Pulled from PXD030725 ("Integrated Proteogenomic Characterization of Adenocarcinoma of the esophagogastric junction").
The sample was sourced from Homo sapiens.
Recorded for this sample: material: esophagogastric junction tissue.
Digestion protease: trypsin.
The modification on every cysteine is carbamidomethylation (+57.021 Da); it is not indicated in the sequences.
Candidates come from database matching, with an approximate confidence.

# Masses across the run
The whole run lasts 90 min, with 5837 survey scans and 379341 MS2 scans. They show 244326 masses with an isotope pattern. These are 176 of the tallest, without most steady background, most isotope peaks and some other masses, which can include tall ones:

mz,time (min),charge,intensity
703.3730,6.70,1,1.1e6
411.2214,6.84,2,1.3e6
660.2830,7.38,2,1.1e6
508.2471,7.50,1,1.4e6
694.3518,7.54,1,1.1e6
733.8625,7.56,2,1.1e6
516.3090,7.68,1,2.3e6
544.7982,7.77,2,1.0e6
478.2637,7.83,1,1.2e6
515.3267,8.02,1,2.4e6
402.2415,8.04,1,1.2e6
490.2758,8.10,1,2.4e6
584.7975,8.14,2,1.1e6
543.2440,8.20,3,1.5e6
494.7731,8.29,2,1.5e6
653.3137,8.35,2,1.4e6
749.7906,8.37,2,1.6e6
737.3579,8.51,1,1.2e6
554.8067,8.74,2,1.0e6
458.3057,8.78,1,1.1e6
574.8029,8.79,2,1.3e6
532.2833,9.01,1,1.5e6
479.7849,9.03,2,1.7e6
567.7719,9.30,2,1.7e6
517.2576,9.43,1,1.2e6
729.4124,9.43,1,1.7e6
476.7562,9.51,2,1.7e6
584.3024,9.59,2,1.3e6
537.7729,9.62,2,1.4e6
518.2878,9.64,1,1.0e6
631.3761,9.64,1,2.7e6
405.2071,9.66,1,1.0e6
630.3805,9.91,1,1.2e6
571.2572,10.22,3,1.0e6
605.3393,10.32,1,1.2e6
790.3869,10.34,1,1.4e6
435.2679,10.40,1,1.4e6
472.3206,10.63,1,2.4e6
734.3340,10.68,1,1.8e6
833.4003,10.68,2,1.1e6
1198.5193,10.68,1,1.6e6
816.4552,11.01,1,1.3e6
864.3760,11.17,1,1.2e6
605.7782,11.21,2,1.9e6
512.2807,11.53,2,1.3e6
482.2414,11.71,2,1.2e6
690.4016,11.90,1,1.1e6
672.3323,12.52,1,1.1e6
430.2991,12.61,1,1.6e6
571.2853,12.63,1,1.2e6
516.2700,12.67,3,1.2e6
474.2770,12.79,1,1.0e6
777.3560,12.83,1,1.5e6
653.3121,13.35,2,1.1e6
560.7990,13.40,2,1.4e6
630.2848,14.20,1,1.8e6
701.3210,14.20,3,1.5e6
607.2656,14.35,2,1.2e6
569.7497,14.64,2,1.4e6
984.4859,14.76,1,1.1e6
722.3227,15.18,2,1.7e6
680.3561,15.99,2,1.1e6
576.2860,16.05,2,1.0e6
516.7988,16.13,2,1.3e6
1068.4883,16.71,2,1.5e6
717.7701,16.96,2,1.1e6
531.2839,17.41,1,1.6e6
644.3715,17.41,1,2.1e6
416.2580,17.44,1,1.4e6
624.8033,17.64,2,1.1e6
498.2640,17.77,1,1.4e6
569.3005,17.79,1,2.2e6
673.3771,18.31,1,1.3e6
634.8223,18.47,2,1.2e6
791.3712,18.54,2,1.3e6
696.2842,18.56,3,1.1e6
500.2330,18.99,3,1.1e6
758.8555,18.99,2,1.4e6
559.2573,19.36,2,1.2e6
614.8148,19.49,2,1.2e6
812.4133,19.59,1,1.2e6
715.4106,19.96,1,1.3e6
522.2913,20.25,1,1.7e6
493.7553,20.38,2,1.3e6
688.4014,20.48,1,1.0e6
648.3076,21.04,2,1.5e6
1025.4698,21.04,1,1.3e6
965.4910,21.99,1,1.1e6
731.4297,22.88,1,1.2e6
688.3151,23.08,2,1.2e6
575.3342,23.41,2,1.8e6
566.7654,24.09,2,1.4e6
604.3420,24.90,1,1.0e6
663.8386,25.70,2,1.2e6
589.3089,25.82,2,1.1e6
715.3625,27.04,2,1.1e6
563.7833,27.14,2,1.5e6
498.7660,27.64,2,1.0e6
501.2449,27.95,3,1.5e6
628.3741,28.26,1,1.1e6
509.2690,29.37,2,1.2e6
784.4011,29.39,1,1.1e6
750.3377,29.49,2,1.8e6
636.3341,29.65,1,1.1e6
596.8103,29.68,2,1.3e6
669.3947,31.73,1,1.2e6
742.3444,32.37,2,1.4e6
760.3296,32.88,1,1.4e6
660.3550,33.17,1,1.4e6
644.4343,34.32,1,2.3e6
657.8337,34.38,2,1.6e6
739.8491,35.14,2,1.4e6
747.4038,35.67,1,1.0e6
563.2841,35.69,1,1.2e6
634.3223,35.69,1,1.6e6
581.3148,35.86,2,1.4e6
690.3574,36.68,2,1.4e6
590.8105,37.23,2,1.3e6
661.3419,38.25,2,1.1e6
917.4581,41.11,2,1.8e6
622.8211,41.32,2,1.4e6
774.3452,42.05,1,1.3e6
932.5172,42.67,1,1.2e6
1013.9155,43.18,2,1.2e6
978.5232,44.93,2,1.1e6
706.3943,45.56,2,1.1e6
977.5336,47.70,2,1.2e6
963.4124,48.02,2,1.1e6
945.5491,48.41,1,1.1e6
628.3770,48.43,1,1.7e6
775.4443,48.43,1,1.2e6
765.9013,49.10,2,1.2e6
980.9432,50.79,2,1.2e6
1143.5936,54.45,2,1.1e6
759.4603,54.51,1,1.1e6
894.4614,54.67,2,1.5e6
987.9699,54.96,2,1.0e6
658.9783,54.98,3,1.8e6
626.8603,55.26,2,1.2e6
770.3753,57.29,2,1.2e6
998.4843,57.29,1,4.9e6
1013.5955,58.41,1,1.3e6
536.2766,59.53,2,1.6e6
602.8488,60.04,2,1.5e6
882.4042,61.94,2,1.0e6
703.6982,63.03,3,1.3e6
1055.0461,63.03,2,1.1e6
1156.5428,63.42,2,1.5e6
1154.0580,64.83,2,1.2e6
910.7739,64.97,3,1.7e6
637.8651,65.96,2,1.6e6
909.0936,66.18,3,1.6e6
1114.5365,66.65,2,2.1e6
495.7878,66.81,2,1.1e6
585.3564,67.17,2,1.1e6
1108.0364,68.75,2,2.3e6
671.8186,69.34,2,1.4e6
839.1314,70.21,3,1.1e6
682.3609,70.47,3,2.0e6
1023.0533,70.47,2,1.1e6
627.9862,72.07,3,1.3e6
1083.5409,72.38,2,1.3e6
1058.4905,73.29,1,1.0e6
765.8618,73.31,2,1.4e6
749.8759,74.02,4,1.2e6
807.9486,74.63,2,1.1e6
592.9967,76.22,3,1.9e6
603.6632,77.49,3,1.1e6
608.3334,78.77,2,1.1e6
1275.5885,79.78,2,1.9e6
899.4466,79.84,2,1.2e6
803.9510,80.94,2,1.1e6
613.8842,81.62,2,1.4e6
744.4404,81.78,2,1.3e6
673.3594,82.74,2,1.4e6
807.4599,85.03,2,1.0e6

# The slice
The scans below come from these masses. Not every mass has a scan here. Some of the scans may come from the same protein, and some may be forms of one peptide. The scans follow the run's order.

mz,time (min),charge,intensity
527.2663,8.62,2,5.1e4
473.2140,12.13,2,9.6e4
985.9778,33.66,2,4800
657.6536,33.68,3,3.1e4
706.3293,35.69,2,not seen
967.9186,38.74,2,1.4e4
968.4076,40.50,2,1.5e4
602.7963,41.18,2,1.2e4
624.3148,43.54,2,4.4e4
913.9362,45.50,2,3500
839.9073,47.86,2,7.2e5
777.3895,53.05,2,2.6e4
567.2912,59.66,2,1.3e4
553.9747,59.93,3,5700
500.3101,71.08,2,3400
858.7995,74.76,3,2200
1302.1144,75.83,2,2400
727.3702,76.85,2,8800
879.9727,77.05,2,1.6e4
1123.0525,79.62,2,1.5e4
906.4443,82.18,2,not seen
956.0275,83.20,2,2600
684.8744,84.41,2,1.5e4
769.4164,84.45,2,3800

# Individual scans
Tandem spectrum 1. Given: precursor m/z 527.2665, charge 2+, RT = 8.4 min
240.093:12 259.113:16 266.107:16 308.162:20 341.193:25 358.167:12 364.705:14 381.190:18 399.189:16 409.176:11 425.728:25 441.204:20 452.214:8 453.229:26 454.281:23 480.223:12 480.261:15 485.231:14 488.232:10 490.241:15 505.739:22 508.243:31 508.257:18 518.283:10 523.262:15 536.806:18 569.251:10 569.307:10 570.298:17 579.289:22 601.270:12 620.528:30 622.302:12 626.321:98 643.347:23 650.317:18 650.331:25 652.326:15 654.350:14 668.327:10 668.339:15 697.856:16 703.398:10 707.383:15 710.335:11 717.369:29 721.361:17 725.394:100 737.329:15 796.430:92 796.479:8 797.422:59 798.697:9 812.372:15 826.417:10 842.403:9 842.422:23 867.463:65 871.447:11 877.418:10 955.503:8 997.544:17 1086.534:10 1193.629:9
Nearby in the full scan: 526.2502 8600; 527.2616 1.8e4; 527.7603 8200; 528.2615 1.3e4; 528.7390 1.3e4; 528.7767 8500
Peak assignments: y4 = 454.281, y5 +N(deam) = 569.307, y6 +G = 626.321, y7 +V = 725.394, y8 +A = 796.430, y9 +A = 867.463, b6 = 485.231, b8 +N(deam)H = 737.329, y9-NH3²⁺ = 425.728, b3-H2O = 240.093
Possible peptides:
1) DAAAVGN(deam)HVAK	95%
From: NEDD8-activating enzyme E1 regulatory subunit (NAE1, Q13564)

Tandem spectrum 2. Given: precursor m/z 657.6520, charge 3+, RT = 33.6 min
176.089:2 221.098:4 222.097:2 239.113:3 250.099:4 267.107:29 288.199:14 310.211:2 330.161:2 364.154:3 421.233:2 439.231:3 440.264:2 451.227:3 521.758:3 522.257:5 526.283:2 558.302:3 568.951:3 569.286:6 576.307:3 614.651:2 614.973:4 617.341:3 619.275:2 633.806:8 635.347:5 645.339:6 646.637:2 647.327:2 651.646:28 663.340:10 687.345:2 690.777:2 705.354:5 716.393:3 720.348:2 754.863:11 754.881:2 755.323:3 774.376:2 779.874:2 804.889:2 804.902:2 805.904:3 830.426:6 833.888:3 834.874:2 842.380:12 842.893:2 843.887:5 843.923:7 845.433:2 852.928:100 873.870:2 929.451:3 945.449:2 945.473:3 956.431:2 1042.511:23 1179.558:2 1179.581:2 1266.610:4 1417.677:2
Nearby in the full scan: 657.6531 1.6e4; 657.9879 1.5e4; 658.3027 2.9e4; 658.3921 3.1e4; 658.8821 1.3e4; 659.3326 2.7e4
Peak assignments: y2 +LR = 288.199, y6 = 716.393, y7 +N = 830.426, y8 +D = 945.473, y9 +P = 1042.511, y9²⁺ = 521.758, y10 +H = 1179.581, y11 +S = 1266.610, y11²⁺ = 633.806, y13²⁺ +IE = 754.863, y15²⁺ +PV = 852.928, y15³⁺ = 568.951, b2 +EH = 267.107, b5 +PVI = 576.307, b6 +E = 705.354, b8 +SH = 929.451, b13²⁺ = 720.348, b15²⁺ +ED = 842.380, y15-H2O²⁺ = 843.923, b5-H2O = 558.302, b6-H2O = 687.345, b7-H2O = 774.376, b11-H2O²⁺ = 619.275, a2 = 239.113, parent-H2O³⁺ = 651.646, internal PVI = 310.211, internal PVIES = 526.283, internal PVIESH = 663.340, y15³⁺ isotope = 569.286
Possible peptides:
1) EHPVIESHPDNALEDLR	99%
From: NEDD8-activating enzyme E1 regulatory subunit (NAE1, Q13564)

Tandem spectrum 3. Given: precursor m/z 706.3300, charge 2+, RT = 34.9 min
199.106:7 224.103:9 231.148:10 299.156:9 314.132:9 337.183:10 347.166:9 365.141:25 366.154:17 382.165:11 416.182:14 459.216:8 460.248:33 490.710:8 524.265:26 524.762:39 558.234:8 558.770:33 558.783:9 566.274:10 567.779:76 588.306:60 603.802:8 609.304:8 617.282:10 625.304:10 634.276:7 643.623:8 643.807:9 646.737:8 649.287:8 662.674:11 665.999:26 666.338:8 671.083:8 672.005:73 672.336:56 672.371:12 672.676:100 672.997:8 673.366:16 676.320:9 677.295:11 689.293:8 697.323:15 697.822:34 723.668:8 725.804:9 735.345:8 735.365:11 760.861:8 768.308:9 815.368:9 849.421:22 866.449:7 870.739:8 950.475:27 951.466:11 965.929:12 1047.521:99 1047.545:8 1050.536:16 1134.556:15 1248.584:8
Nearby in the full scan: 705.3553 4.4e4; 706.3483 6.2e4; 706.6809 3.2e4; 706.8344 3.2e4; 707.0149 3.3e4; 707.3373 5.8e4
Peak assignments: y3 +DGR = 347.166, y4 +I = 460.248, y5 +Q = 588.306, y6 +F = 735.365, y7 +N = 849.421, y8 +T = 950.475, y9 +P = 1047.521, y9²⁺ = 524.265, y10 +S = 1134.556, y10²⁺ = 567.779, y11 +N = 1248.584, b3 +YNS = 365.141, b6 +PTN = 677.295, y10-H2O²⁺ = 558.770, parent-H2O²⁺ = 697.323, parent-NH3²⁺ = 697.822, internal PT = 199.106
Possible peptides:
1) YNSPTNFQIDGR	99%
From: Interferon-induced protein 44 (IFI44, Q8TCB0)

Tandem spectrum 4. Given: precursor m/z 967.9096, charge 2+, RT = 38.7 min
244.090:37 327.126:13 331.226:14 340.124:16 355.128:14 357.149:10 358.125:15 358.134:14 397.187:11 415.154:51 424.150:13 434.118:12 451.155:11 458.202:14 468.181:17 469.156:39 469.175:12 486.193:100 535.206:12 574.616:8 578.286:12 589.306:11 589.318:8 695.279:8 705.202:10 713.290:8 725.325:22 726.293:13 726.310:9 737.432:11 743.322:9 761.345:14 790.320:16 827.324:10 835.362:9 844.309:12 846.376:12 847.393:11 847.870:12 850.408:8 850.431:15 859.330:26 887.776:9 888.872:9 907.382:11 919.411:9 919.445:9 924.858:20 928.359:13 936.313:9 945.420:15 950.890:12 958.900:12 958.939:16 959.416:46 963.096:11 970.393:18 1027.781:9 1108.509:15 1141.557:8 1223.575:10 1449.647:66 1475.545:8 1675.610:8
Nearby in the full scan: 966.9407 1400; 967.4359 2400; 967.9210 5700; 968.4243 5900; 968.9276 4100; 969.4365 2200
Peak assignments: y5 = 589.318, y7 +NF = 850.431, y9 +EE = 1108.509, y12 +PED = 1449.647, y12²⁺ = 725.325, y15²⁺ +NGA = 846.376, b2 +NE = 244.090, b3 +N = 358.134, b4 +G = 415.154, b5 +A = 486.193, b8 +PED = 827.324, b13 = 1475.545, b15 +EA = 1675.610, b3-H2O = 340.124, b5-H2O = 468.181, b5-NH3 = 469.175, parent-H2O²⁺ = 958.900, parent-NH3²⁺ = 959.416
Possible peptides:
1) NENGAPEDEENFEEAIK	99%
From: NEDD8-activating enzyme E1 regulatory subunit (NAE1, Q13564)

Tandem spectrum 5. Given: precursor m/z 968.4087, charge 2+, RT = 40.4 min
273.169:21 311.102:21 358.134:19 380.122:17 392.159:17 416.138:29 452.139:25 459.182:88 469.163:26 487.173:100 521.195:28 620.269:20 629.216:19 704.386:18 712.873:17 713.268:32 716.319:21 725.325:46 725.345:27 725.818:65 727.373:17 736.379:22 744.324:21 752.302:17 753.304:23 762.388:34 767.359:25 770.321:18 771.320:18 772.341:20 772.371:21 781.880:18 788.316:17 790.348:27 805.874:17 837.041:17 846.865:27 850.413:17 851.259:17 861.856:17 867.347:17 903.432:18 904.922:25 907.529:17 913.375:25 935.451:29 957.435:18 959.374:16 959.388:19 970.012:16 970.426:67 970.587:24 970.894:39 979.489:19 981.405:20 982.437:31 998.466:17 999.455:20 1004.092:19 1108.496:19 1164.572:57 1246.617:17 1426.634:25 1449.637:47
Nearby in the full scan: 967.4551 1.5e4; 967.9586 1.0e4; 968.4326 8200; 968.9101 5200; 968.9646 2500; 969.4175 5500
Relative to scan 4, this peptide measures about 1.00 Da heavier. Recurring here: scan 4's y7, y9, y12 and y12²⁺. Moved by the same mass, divided by the ion's charge: that scan's y15²⁺ to 846.865.
Peak assignments: y6 = 736.379, y7 +N = 850.413, y8 +E = 979.489, y9 +E = 1108.496, y12 +PED = 1449.637, y12²⁺ = 725.325, y15²⁺ +N(deam)GA = 846.865, b4 = 416.138, b5 +A = 487.173, b7 +PE = 713.268, y12-H2O²⁺ = 716.319, b5-H2O = 469.163, a5 = 459.182, parent-H2O²⁺ = 959.388
Possible peptides:
1) NEN(deam)GAPEDEENFEEAIK	70%
2) N(deam)ENGAPEDEENFEEAIK	10%
The site of the modification is ambiguous.
From: NEDD8-activating enzyme E1 regulatory subunit (NAE1, Q13564), if the peptide is right

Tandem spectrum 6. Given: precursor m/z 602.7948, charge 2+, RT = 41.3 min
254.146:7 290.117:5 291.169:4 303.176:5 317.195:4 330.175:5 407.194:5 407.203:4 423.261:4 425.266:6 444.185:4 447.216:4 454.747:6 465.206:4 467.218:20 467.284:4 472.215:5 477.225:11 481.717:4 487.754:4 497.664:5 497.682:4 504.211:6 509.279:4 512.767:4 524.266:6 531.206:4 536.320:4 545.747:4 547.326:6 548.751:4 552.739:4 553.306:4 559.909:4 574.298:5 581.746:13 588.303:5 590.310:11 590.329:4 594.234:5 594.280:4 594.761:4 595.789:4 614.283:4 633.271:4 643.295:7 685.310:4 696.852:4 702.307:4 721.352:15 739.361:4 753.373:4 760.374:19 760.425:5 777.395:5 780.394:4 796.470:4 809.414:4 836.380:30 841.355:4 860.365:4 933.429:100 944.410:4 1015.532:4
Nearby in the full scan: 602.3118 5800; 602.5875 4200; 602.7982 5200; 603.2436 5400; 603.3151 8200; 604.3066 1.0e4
Peak assignments: y5 = 477.225, y6 +I = 590.310, y7 +M = 721.352, y8 +D = 836.380, y9 +P = 933.429, y9²⁺ = 467.218, b3-H2O = 254.146, parent-NH3²⁺ = 594.280
Possible peptides:
1) GTIPDMIADSGK	99%
From: NEDD8-activating enzyme E1 regulatory subunit (NAE1, Q13564)

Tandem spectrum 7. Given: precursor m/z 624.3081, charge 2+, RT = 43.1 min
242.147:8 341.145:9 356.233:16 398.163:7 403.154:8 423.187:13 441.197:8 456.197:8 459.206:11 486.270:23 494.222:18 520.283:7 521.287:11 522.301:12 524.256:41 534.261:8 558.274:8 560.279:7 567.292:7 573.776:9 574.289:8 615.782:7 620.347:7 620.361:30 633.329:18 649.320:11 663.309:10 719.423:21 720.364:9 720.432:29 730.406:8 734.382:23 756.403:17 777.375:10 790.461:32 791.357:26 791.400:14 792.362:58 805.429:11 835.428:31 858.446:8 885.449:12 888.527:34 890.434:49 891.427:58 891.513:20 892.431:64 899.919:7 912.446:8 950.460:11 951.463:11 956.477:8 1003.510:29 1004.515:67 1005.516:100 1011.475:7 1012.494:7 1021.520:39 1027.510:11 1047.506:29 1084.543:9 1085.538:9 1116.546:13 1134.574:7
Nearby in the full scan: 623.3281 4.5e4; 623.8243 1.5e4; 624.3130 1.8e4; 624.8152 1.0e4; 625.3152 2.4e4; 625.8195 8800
Peak assignments: y5 = 522.301, y7 +PH = 756.403, y8 +E = 885.449, y9 +A = 956.477, y10 +A = 1027.510, y11 +G = 1084.543, b10 = 1011.475, parent-NH3²⁺ = 615.782, y11 isotope = 1085.538
Possible peptides:
1) YGAAEPHTIAAF	85%
From: NEDD8-activating enzyme E1 regulatory subunit (NAE1, Q13564)

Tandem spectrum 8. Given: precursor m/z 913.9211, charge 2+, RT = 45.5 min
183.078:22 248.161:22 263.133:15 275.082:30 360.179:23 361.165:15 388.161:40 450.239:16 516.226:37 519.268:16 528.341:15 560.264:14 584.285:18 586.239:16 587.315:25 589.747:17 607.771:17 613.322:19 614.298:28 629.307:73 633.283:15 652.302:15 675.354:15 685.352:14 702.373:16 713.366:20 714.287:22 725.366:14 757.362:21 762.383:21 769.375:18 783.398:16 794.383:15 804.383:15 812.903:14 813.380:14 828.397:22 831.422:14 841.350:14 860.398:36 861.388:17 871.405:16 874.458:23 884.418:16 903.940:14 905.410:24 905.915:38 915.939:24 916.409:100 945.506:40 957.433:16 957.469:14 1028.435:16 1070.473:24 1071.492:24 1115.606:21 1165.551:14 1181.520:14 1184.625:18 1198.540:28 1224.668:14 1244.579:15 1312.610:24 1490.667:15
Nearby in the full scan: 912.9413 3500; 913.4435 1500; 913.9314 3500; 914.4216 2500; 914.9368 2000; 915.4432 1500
Peak assignments: y2 +TK = 248.161, y4 +MA = 450.239, y9 = 1070.473, y10 +Q = 1198.540, b3 +CGG = 275.082, b4 +L = 388.161, b5 +Q = 516.226, b6 +L = 629.307, b7 +Q = 757.362, b8 +N = 871.405, y10-NH3 = 1181.520, b13-H2O = 1490.667, parent-NH3²⁺ = 905.410, parent-NH3²⁺ isotope = 905.915
Possible peptides:
1) CGGLQLQNEDVYMATK	99%
From: Mitochondrial 10-formyltetrahydrofolate dehydrogenase (ALDH1L2, Q3SY69)

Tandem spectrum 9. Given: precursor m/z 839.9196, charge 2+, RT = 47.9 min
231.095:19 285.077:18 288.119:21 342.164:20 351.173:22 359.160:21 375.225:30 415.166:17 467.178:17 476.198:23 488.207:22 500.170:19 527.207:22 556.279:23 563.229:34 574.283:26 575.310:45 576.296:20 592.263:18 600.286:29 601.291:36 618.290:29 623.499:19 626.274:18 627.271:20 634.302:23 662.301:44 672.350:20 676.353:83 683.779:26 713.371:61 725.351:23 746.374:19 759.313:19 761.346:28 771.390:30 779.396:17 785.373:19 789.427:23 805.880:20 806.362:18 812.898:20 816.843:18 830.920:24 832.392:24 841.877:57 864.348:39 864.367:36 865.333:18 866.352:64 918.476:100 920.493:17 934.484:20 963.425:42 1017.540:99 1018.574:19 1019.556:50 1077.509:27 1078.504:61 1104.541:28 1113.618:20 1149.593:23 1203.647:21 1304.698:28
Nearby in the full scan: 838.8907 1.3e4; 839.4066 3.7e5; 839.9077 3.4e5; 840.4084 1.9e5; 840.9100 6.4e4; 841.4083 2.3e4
Peak assignments: y3 +EVK = 375.225, y5 +AE = 575.310, y6 +T = 676.353, y7 +L = 789.427, y8 +E = 918.476, y9 +V = 1017.540, y11 +SV = 1203.647, y12 +T = 1304.698, b5 = 476.198, b6 +S = 563.229, b7 +V = 662.301, b11 = 1104.541, a7 = 634.302, parent-H2O²⁺ = 830.920, internal TGE = 288.119
Possible peptides:
1) STGETSVVELTAEEVK	99%
From: Mitochondrial 10-formyltetrahydrofolate dehydrogenase (ALDH1L2, Q3SY69)

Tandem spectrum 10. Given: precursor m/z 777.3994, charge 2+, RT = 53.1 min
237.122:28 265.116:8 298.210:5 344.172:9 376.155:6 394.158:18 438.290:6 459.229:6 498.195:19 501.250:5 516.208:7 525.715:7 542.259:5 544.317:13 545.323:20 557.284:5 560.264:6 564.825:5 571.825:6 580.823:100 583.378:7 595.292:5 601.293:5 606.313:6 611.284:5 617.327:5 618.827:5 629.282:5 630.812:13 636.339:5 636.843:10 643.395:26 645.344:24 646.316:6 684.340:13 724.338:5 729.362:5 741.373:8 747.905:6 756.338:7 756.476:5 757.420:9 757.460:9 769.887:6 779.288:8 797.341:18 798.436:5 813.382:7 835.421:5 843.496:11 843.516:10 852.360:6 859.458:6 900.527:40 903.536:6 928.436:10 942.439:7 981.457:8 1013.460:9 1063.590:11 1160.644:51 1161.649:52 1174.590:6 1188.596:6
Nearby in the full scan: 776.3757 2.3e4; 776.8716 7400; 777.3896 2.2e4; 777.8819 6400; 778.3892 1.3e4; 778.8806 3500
Peak assignments: y4 = 544.317, y5 +V = 643.395, y6 +L = 756.476, y7 +S = 843.496, y8 +G = 900.527, y9 +Y = 1063.590, y10 +P = 1160.644, y10²⁺ = 580.823, y11²⁺ +E = 645.344, b2 +TY = 265.116, b3 +E = 394.158, y10-H2O²⁺ = 571.825, y11-H2O²⁺ = 636.339, y11-NH3²⁺ = 636.843, b3-H2O = 376.155, a2 = 237.122, internal PYGSLV = 617.327, y10 isotope = 1161.649
Possible peptides:
1) TYEPYGSLVQQIR	99%
From: Interferon-induced protein 44 (IFI44, Q8TCB0)

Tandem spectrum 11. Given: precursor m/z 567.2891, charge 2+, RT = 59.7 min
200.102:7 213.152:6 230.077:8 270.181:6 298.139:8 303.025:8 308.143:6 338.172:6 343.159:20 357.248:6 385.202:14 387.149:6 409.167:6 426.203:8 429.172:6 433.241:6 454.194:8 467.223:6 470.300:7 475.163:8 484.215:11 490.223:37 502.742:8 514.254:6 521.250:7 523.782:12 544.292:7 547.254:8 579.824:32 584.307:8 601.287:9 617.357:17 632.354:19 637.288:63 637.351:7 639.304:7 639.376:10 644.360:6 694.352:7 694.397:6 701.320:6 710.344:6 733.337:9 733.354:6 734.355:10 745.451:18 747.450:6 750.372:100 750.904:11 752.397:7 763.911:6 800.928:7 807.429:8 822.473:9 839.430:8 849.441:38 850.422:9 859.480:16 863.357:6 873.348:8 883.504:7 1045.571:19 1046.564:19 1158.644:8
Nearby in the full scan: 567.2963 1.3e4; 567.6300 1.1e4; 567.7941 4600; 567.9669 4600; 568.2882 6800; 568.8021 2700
Peak assignments: y5 = 490.223, y6 +F = 637.288, y7 +L = 750.372, y8 +V = 849.441, y7-NH3 = 733.354, internal GLV = 270.181
Possible peptides:
1) NGLVLFGNDGK	65%
From: Mitochondrial 10-formyltetrahydrofolate dehydrogenase (ALDH1L2, Q3SY69), if the peptide is right

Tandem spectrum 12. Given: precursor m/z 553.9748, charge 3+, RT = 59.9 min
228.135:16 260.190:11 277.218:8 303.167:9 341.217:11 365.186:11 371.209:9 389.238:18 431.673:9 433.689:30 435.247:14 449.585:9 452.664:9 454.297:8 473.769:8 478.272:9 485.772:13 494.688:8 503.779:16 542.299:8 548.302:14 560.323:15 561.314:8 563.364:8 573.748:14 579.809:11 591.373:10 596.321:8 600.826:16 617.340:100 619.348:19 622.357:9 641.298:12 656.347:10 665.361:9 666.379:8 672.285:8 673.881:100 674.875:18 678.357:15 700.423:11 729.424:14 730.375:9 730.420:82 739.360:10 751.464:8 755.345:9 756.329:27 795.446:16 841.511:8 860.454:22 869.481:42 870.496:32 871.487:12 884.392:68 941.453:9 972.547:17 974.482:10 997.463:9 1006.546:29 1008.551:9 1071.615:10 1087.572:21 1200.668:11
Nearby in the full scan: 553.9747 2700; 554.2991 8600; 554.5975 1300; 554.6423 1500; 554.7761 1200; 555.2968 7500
Peak assignments: y3 +ELK = 389.238, y5 +MV = 619.348, y7 +HL = 869.481, y7²⁺ = 435.247, y8 +H = 1006.546, y8²⁺ = 503.779, y9²⁺ +I = 560.323, y10²⁺ +N = 617.340, y11²⁺ +I = 673.881, y12²⁺ +L = 730.420, y11-NH3²⁺ = 665.361, parent-NH3³⁺ = 548.302, internal IN = 228.135, internal LIN = 341.217, internal INIH = 478.272
Possible peptides:
1) AELINIHHLMVELK	99%
From: Vacuolar protein sorting-associated protein 52 homolog (VPS52, Q8N1B4)

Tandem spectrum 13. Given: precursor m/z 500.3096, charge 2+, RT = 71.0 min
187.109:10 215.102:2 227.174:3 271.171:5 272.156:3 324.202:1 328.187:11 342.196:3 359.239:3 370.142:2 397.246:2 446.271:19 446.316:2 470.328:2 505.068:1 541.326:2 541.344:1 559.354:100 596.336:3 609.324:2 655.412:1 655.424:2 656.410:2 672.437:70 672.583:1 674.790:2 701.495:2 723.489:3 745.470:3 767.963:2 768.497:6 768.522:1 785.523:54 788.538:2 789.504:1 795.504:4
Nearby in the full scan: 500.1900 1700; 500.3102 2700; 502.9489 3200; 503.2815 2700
Peak assignments: y3 +ALR = 359.239, y4 +S = 446.271, y5 +L = 559.354, y6 +I = 672.437, y7 +L = 785.523, b2 +DV = 215.102, b3 +L = 328.187, y5-H2O = 541.344, y6-NH3 = 655.412, y7-NH3 = 768.497, a2 = 187.109, internal LI = 227.174
Possible peptides:
1) DVLILSALR	99%
From: Interferon-induced protein 44 (IFI44, Q8TCB0)

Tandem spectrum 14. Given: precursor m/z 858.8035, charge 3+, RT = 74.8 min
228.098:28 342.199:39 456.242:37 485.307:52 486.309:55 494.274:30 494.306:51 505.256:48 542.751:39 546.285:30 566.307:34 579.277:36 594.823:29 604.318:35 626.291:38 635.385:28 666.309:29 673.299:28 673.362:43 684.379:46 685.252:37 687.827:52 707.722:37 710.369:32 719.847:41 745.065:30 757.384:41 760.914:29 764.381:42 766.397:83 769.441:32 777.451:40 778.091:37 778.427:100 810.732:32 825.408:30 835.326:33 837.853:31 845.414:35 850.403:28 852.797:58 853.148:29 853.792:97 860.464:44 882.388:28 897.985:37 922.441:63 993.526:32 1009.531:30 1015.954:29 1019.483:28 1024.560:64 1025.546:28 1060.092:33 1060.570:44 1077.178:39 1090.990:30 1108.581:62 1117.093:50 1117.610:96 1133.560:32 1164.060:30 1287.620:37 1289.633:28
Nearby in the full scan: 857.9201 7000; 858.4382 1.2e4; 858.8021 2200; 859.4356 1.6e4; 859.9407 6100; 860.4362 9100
Peak assignments: y8 = 922.441, y19²⁺ = 1024.560, y20²⁺ +A = 1060.092, y21²⁺ +N = 1117.093, y21³⁺ = 745.065, y22³⁺ +V = 778.091, b3 +ELV = 342.199, b4 +N = 456.242, b15²⁺ = 777.451, b19²⁺ = 993.526, y21-NH3²⁺ = 1108.581, parent-H2O³⁺ = 852.797, y22³⁺ isotope = 778.427
Possible peptides:
1) ELVNAGVVHVALLTHVDSMDLITK	90%
From: Interferon-induced protein 44 (IFI44, Q8TCB0)

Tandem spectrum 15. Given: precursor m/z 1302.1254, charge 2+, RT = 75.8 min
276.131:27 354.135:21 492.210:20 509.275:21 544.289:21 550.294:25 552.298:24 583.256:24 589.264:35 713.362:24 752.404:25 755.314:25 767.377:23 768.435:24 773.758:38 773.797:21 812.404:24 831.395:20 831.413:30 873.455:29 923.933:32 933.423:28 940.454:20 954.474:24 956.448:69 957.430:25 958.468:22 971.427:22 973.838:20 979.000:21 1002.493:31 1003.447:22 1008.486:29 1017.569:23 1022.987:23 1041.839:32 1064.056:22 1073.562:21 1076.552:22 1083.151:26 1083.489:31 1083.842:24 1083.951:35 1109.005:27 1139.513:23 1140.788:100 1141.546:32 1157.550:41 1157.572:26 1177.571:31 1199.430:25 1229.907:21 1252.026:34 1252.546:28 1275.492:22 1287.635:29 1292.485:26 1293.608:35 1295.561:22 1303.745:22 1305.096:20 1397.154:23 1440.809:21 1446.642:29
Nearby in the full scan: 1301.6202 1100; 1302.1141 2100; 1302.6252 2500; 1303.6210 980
Peak assignments: y4 = 550.294, y5 +Y = 713.362, y7 +Q(deam)D = 957.430, y9 +SI = 1157.550, b5 = 589.264, b9 = 958.468, b8-H2O = 812.404, b9-H2O = 940.454, parent-NH3²⁺ = 1293.608
Possible peptides:
1) TMENLGLAQNCTISIQ(deam)DYEVFR	40%
2) TMENLGLAQNCTISIQDYEVFR with an M+1 precursor	20%
The 1 Da shift has two readings: isotope or deamidation.
From: Interferon-induced protein 44 (IFI44, Q8TCB0), if the peptide is right

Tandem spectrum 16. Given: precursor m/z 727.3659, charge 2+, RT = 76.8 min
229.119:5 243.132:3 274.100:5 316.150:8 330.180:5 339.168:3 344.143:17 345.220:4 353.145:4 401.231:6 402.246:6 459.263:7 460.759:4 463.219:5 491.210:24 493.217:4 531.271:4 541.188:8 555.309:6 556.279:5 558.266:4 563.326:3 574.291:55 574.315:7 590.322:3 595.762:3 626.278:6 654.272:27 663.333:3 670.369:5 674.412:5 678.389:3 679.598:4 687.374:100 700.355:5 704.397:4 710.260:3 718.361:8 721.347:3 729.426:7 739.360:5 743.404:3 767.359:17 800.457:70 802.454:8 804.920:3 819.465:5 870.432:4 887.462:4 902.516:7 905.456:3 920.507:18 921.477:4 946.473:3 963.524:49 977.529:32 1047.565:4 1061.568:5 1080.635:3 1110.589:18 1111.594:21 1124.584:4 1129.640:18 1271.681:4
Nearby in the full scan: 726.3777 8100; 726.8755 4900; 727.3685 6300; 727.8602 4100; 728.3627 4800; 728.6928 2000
Peak assignments: y3 +NIR = 402.246, y4 +G = 459.263, y5 +N(deam) = 574.291, y6 +L = 687.374, y7 +I = 800.457, y8 +Y = 963.524, y9 +F = 1110.589, b3 +DDI = 344.143, b4 +F = 491.210, b5 +Y = 654.272, b6 +I = 767.359, a3 = 316.150, a4 = 463.219, a5 = 626.278, a6 = 739.360, parent-H2O²⁺ = 718.361, internal DI = 229.119, y9 isotope = 1111.594
Possible peptides:
1) DDIFYILN(deam)GNIR	99%
From: Interferon-induced protein 44 (IFI44, Q8TCB0)

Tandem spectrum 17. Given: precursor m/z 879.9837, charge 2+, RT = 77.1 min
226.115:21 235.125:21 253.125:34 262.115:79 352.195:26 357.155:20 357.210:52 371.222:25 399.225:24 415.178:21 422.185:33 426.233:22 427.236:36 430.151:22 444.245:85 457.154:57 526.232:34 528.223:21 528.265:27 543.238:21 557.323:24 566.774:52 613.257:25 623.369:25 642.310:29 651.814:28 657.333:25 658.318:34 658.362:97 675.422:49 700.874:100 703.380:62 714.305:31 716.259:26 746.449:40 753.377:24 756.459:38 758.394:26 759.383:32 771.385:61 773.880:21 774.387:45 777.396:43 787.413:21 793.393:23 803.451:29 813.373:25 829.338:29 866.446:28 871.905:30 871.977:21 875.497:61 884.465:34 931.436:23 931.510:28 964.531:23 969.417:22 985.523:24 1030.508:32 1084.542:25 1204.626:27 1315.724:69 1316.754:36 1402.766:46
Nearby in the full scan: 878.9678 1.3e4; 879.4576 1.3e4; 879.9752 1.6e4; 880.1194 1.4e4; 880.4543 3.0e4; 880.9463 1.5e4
Peak assignments: y2 +PH = 253.125, y3 +V = 352.195, y6 +PIL = 675.422, y7 +A = 746.449, y8 +E = 875.497, y12 = 1315.724, y12²⁺ = 658.362, y13 +S = 1402.766, b4 = 357.210, b5 +S = 444.245, b8 +PTE = 771.385, b9 +L = 884.465, b11 +EA = 1084.542, b3-H2O = 226.115, b5-H2O = 426.233, b8-H2O = 753.377, b9-H2O = 866.446, internal SPTE = 415.178
Possible peptides:
1) GSVISPTELEAPILVPH	99%
From: Vacuolar protein sorting-associated protein 52 homolog (VPS52, Q8N1B4)

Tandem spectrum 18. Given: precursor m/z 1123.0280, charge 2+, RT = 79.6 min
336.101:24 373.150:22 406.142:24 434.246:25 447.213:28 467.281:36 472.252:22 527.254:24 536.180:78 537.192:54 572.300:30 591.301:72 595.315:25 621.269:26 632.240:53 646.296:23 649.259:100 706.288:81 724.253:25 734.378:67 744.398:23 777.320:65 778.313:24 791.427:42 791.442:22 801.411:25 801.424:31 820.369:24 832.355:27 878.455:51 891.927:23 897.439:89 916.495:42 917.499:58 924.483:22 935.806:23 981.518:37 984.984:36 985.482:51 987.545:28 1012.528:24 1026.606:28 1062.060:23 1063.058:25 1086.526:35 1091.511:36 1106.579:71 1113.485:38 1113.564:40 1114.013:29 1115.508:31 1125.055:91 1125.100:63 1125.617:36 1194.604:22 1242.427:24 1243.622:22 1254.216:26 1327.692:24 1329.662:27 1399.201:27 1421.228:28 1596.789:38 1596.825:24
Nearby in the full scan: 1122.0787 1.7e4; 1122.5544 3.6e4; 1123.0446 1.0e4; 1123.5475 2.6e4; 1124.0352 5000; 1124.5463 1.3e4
Peak assignments: y5 = 591.301, y7 +SI = 791.427, y8 +S = 878.455, y10 +DL = 1106.579, y15 = 1596.789, y18²⁺ +QML = 984.984, b4 = 536.180, b5 +L = 649.259, b6 +G = 706.288, b7 +A = 777.320, b5-NH3 = 632.240, a5 = 621.269, parent-H2O²⁺ = 1114.013, y18²⁺ isotope = 985.482
Possible peptides:
1) M(ox)EQMLGAFQSDLSSISSEIR	60%
2) MEQM(ox)LGAFQSDLSSISSEIR	25%
The site of the modification is ambiguous.
From: Vacuolar protein sorting-associated protein 52 homolog (VPS52, Q8N1B4)

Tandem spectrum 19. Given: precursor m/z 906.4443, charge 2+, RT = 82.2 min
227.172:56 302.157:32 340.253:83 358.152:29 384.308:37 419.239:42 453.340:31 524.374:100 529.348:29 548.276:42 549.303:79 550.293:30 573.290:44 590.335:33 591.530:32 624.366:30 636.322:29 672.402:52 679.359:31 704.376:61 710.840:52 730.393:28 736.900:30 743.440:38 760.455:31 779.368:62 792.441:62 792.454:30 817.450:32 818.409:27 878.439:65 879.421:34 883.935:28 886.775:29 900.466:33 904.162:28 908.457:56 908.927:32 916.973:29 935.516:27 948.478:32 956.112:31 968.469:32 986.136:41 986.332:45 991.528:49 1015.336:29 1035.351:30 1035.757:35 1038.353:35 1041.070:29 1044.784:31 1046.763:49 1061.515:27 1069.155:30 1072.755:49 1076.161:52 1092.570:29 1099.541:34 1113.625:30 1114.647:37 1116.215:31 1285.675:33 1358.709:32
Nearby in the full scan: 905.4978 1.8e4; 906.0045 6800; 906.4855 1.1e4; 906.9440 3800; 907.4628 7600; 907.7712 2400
Peak assignments: y4 = 548.276, y6 +GV = 704.376, y7 +L = 817.450, b2 +LI = 227.172, y9-H2O = 1061.515
Possible peptides:
1) LINNYDMMLGVLMER	55%
From: Vacuolar protein sorting-associated protein 52 homolog (VPS52, Q8N1B4), if the peptide is right

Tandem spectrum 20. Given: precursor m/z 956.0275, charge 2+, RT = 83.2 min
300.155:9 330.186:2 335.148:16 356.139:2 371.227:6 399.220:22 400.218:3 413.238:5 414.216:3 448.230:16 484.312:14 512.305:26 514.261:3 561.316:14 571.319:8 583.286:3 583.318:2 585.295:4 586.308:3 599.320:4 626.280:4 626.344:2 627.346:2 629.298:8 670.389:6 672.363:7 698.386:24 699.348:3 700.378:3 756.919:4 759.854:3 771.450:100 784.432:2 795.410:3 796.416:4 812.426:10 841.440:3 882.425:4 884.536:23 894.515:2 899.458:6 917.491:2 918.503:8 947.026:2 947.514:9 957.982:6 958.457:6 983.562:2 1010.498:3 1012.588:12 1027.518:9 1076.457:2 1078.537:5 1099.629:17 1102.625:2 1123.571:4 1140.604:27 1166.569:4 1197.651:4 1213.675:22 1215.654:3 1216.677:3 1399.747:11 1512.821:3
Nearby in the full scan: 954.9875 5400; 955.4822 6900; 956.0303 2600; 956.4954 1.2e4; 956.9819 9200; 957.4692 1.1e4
Peak assignments: y2 +CR = 335.148, y3 +I = 448.230, y4 +L = 561.316, y6 +PL = 771.450, y7 +I = 884.536, y8 +Q = 1012.588, y9 +S = 1099.629, y10 +N = 1213.675, y11 +W = 1399.747, y11²⁺ = 700.378, y12 +L = 1512.821, y12²⁺ = 756.919, b3 +LAD = 300.155, b4 +V = 399.220, b5 +L = 512.305, b6 +W = 698.386, b7 +N = 812.426, b8 +S = 899.458, b9 +Q = 1027.518, b10 +I = 1140.604, b8-NH3 = 882.425, b9-NH3 = 1010.498, b10-NH3 = 1123.571, a4 = 371.227, a5 = 484.312, a6 = 670.389, a7 = 784.432, parent-H2O²⁺ = 947.026, parent-NH3²⁺ = 947.514, internal DVLW = 514.261
Possible peptides:
1) LADVLWNSQIPLLICR	99%
From: NEDD8-activating enzyme E1 regulatory subunit (NAE1, Q13564)

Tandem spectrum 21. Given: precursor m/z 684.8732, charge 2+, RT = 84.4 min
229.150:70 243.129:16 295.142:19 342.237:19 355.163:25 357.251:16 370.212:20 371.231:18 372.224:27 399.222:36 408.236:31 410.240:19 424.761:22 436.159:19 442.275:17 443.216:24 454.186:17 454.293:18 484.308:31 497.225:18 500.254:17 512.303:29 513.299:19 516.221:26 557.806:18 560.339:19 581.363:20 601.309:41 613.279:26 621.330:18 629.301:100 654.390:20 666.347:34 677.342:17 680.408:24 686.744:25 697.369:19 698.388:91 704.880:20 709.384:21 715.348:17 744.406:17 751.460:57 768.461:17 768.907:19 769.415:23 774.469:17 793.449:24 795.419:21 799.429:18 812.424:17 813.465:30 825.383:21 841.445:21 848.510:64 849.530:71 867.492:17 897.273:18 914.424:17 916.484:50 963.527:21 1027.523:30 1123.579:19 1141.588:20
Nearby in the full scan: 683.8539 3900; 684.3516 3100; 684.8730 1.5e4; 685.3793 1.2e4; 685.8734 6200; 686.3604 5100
Relative to scan 20, this peptide measures about 542.31 Da lighter. The peaks in common include scan 20's b4, b5, b6, b7 and b9. Shifted by that mass: that scan's y7 to 342.237 (y3 here).
Peak assignments: y2 +PL = 229.150, y3 +I = 342.237, b4 = 399.222, b5 +L = 512.303, b6 +W = 698.388, b7 +N = 812.424, b9 +SQ = 1027.523, b10-NH3 = 1123.579, a5 = 484.308
Possible peptides:
1) LADVLWNSQIPL	99%
From: NEDD8-activating enzyme E1 regulatory subunit (NAE1, Q13564)

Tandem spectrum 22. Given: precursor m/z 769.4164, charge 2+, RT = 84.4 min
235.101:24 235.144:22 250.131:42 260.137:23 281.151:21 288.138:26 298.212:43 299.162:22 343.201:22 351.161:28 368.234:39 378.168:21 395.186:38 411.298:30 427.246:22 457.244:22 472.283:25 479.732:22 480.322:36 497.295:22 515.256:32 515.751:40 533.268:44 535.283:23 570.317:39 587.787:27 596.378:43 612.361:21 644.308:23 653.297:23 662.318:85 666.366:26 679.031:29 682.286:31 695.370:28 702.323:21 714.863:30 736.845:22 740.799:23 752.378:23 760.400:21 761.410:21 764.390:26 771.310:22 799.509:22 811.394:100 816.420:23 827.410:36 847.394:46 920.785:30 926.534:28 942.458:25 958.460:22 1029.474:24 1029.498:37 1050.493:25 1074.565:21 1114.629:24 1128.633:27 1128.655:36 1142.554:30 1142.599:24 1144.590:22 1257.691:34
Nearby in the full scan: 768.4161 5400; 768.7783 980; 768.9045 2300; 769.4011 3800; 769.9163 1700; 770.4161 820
Peak assignments: y2 +VY = 281.151, y8 = 942.458, b3 +LAL = 298.212, b4 +I = 411.298, b6 +GQ = 596.378, b12 = 1257.691, b9-NH3 = 926.534
Possible peptides:
1) LALIGQSLFGQEVY	70%
From: Mitochondrial 10-formyltetrahydrofolate dehydrogenase (ALDH1L2, Q3SY69), if the peptide is right

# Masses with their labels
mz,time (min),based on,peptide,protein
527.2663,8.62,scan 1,DAAAVGN(deam)HVAK,NAE1
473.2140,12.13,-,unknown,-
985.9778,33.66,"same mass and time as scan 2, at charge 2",EHPVIESHPDNALEDLR,NAE1
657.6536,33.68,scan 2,EHPVIESHPDNALEDLR,NAE1
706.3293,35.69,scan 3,YNSPTNFQIDGR,IFI44
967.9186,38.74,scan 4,NENGAPEDEENFEEAIK,NAE1
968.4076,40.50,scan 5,NEN(deam)GAPEDEENFEEAIK (uncertain),"NAE1, if the peptide is right"
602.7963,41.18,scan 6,GTIPDMIADSGK,NAE1
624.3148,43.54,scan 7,YGAAEPHTIAAF,NAE1
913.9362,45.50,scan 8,CGGLQLQNEDVYMATK,ALDH1L2
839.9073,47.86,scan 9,STGETSVVELTAEEVK,ALDH1L2
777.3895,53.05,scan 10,TYEPYGSLVQQIR,IFI44
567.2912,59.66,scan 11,NGLVLFGNDGK (uncertain),"ALDH1L2, if the peptide is right"
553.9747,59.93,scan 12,AELINIHHLMVELK,VPS52
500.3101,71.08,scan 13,DVLILSALR,IFI44
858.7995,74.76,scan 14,ELVNAGVVHVALLTHVDSMDLITK,IFI44
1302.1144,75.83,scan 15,TMENLGLAQNCTISIQ(deam)DYEVFR (only a guess),"IFI44, if the peptide is right"
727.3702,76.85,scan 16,DDIFYILN(deam)GNIR,IFI44
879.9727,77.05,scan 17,GSVISPTELEAPILVPH,VPS52
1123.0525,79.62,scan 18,M(ox)EQMLGAFQSDLSSISSEIR (site uncertain),VPS52
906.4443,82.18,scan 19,LINNYDMMLGVLMER (uncertain),"VPS52, if the peptide is right"
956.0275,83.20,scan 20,LADVLWNSQIPLLICR,NAE1
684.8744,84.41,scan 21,LADVLWNSQIPL,NAE1
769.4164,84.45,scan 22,LALIGQSLFGQEVY (uncertain),"ALDH1L2, if the peptide is right"

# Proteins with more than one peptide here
- Scans 1, 2, 4, 6, 7, 20 and 21: 7 peptides of NEDD8-activating enzyme E1 regulatory subunit (NAE1, Q13564). These scans cover residues 139-154, 168-184, 254-270, 327-338, 353-363 and 485-496 of its 534 residues. Scan 5 may belong here too.
- Scans 3, 10, 13, 14 and 16: 5 peptides of Interferon-induced protein 44 (IFI44, Q8TCB0). These scans cover residues 108-119, 176-188, 265-276, 333-356 and 403-411 of its 444 residues. Scan 15 may belong here too.
- Scans 8 and 9: 2 peptides of Mitochondrial 10-formyltetrahydrofolate dehydrogenase (ALDH1L2, Q3SY69). These scans cover residues 328-343 and 389-404 of its 923 residues. Scans 11 and 22 may belong here too.
- Scans 12, 17 and 18: 3 peptides of Vacuolar protein sorting-associated protein 52 homolog (VPS52, Q8N1B4). These scans cover residues 126-145, 351-367 and 704-717 of its 723 residues. Scan 19 may belong here too.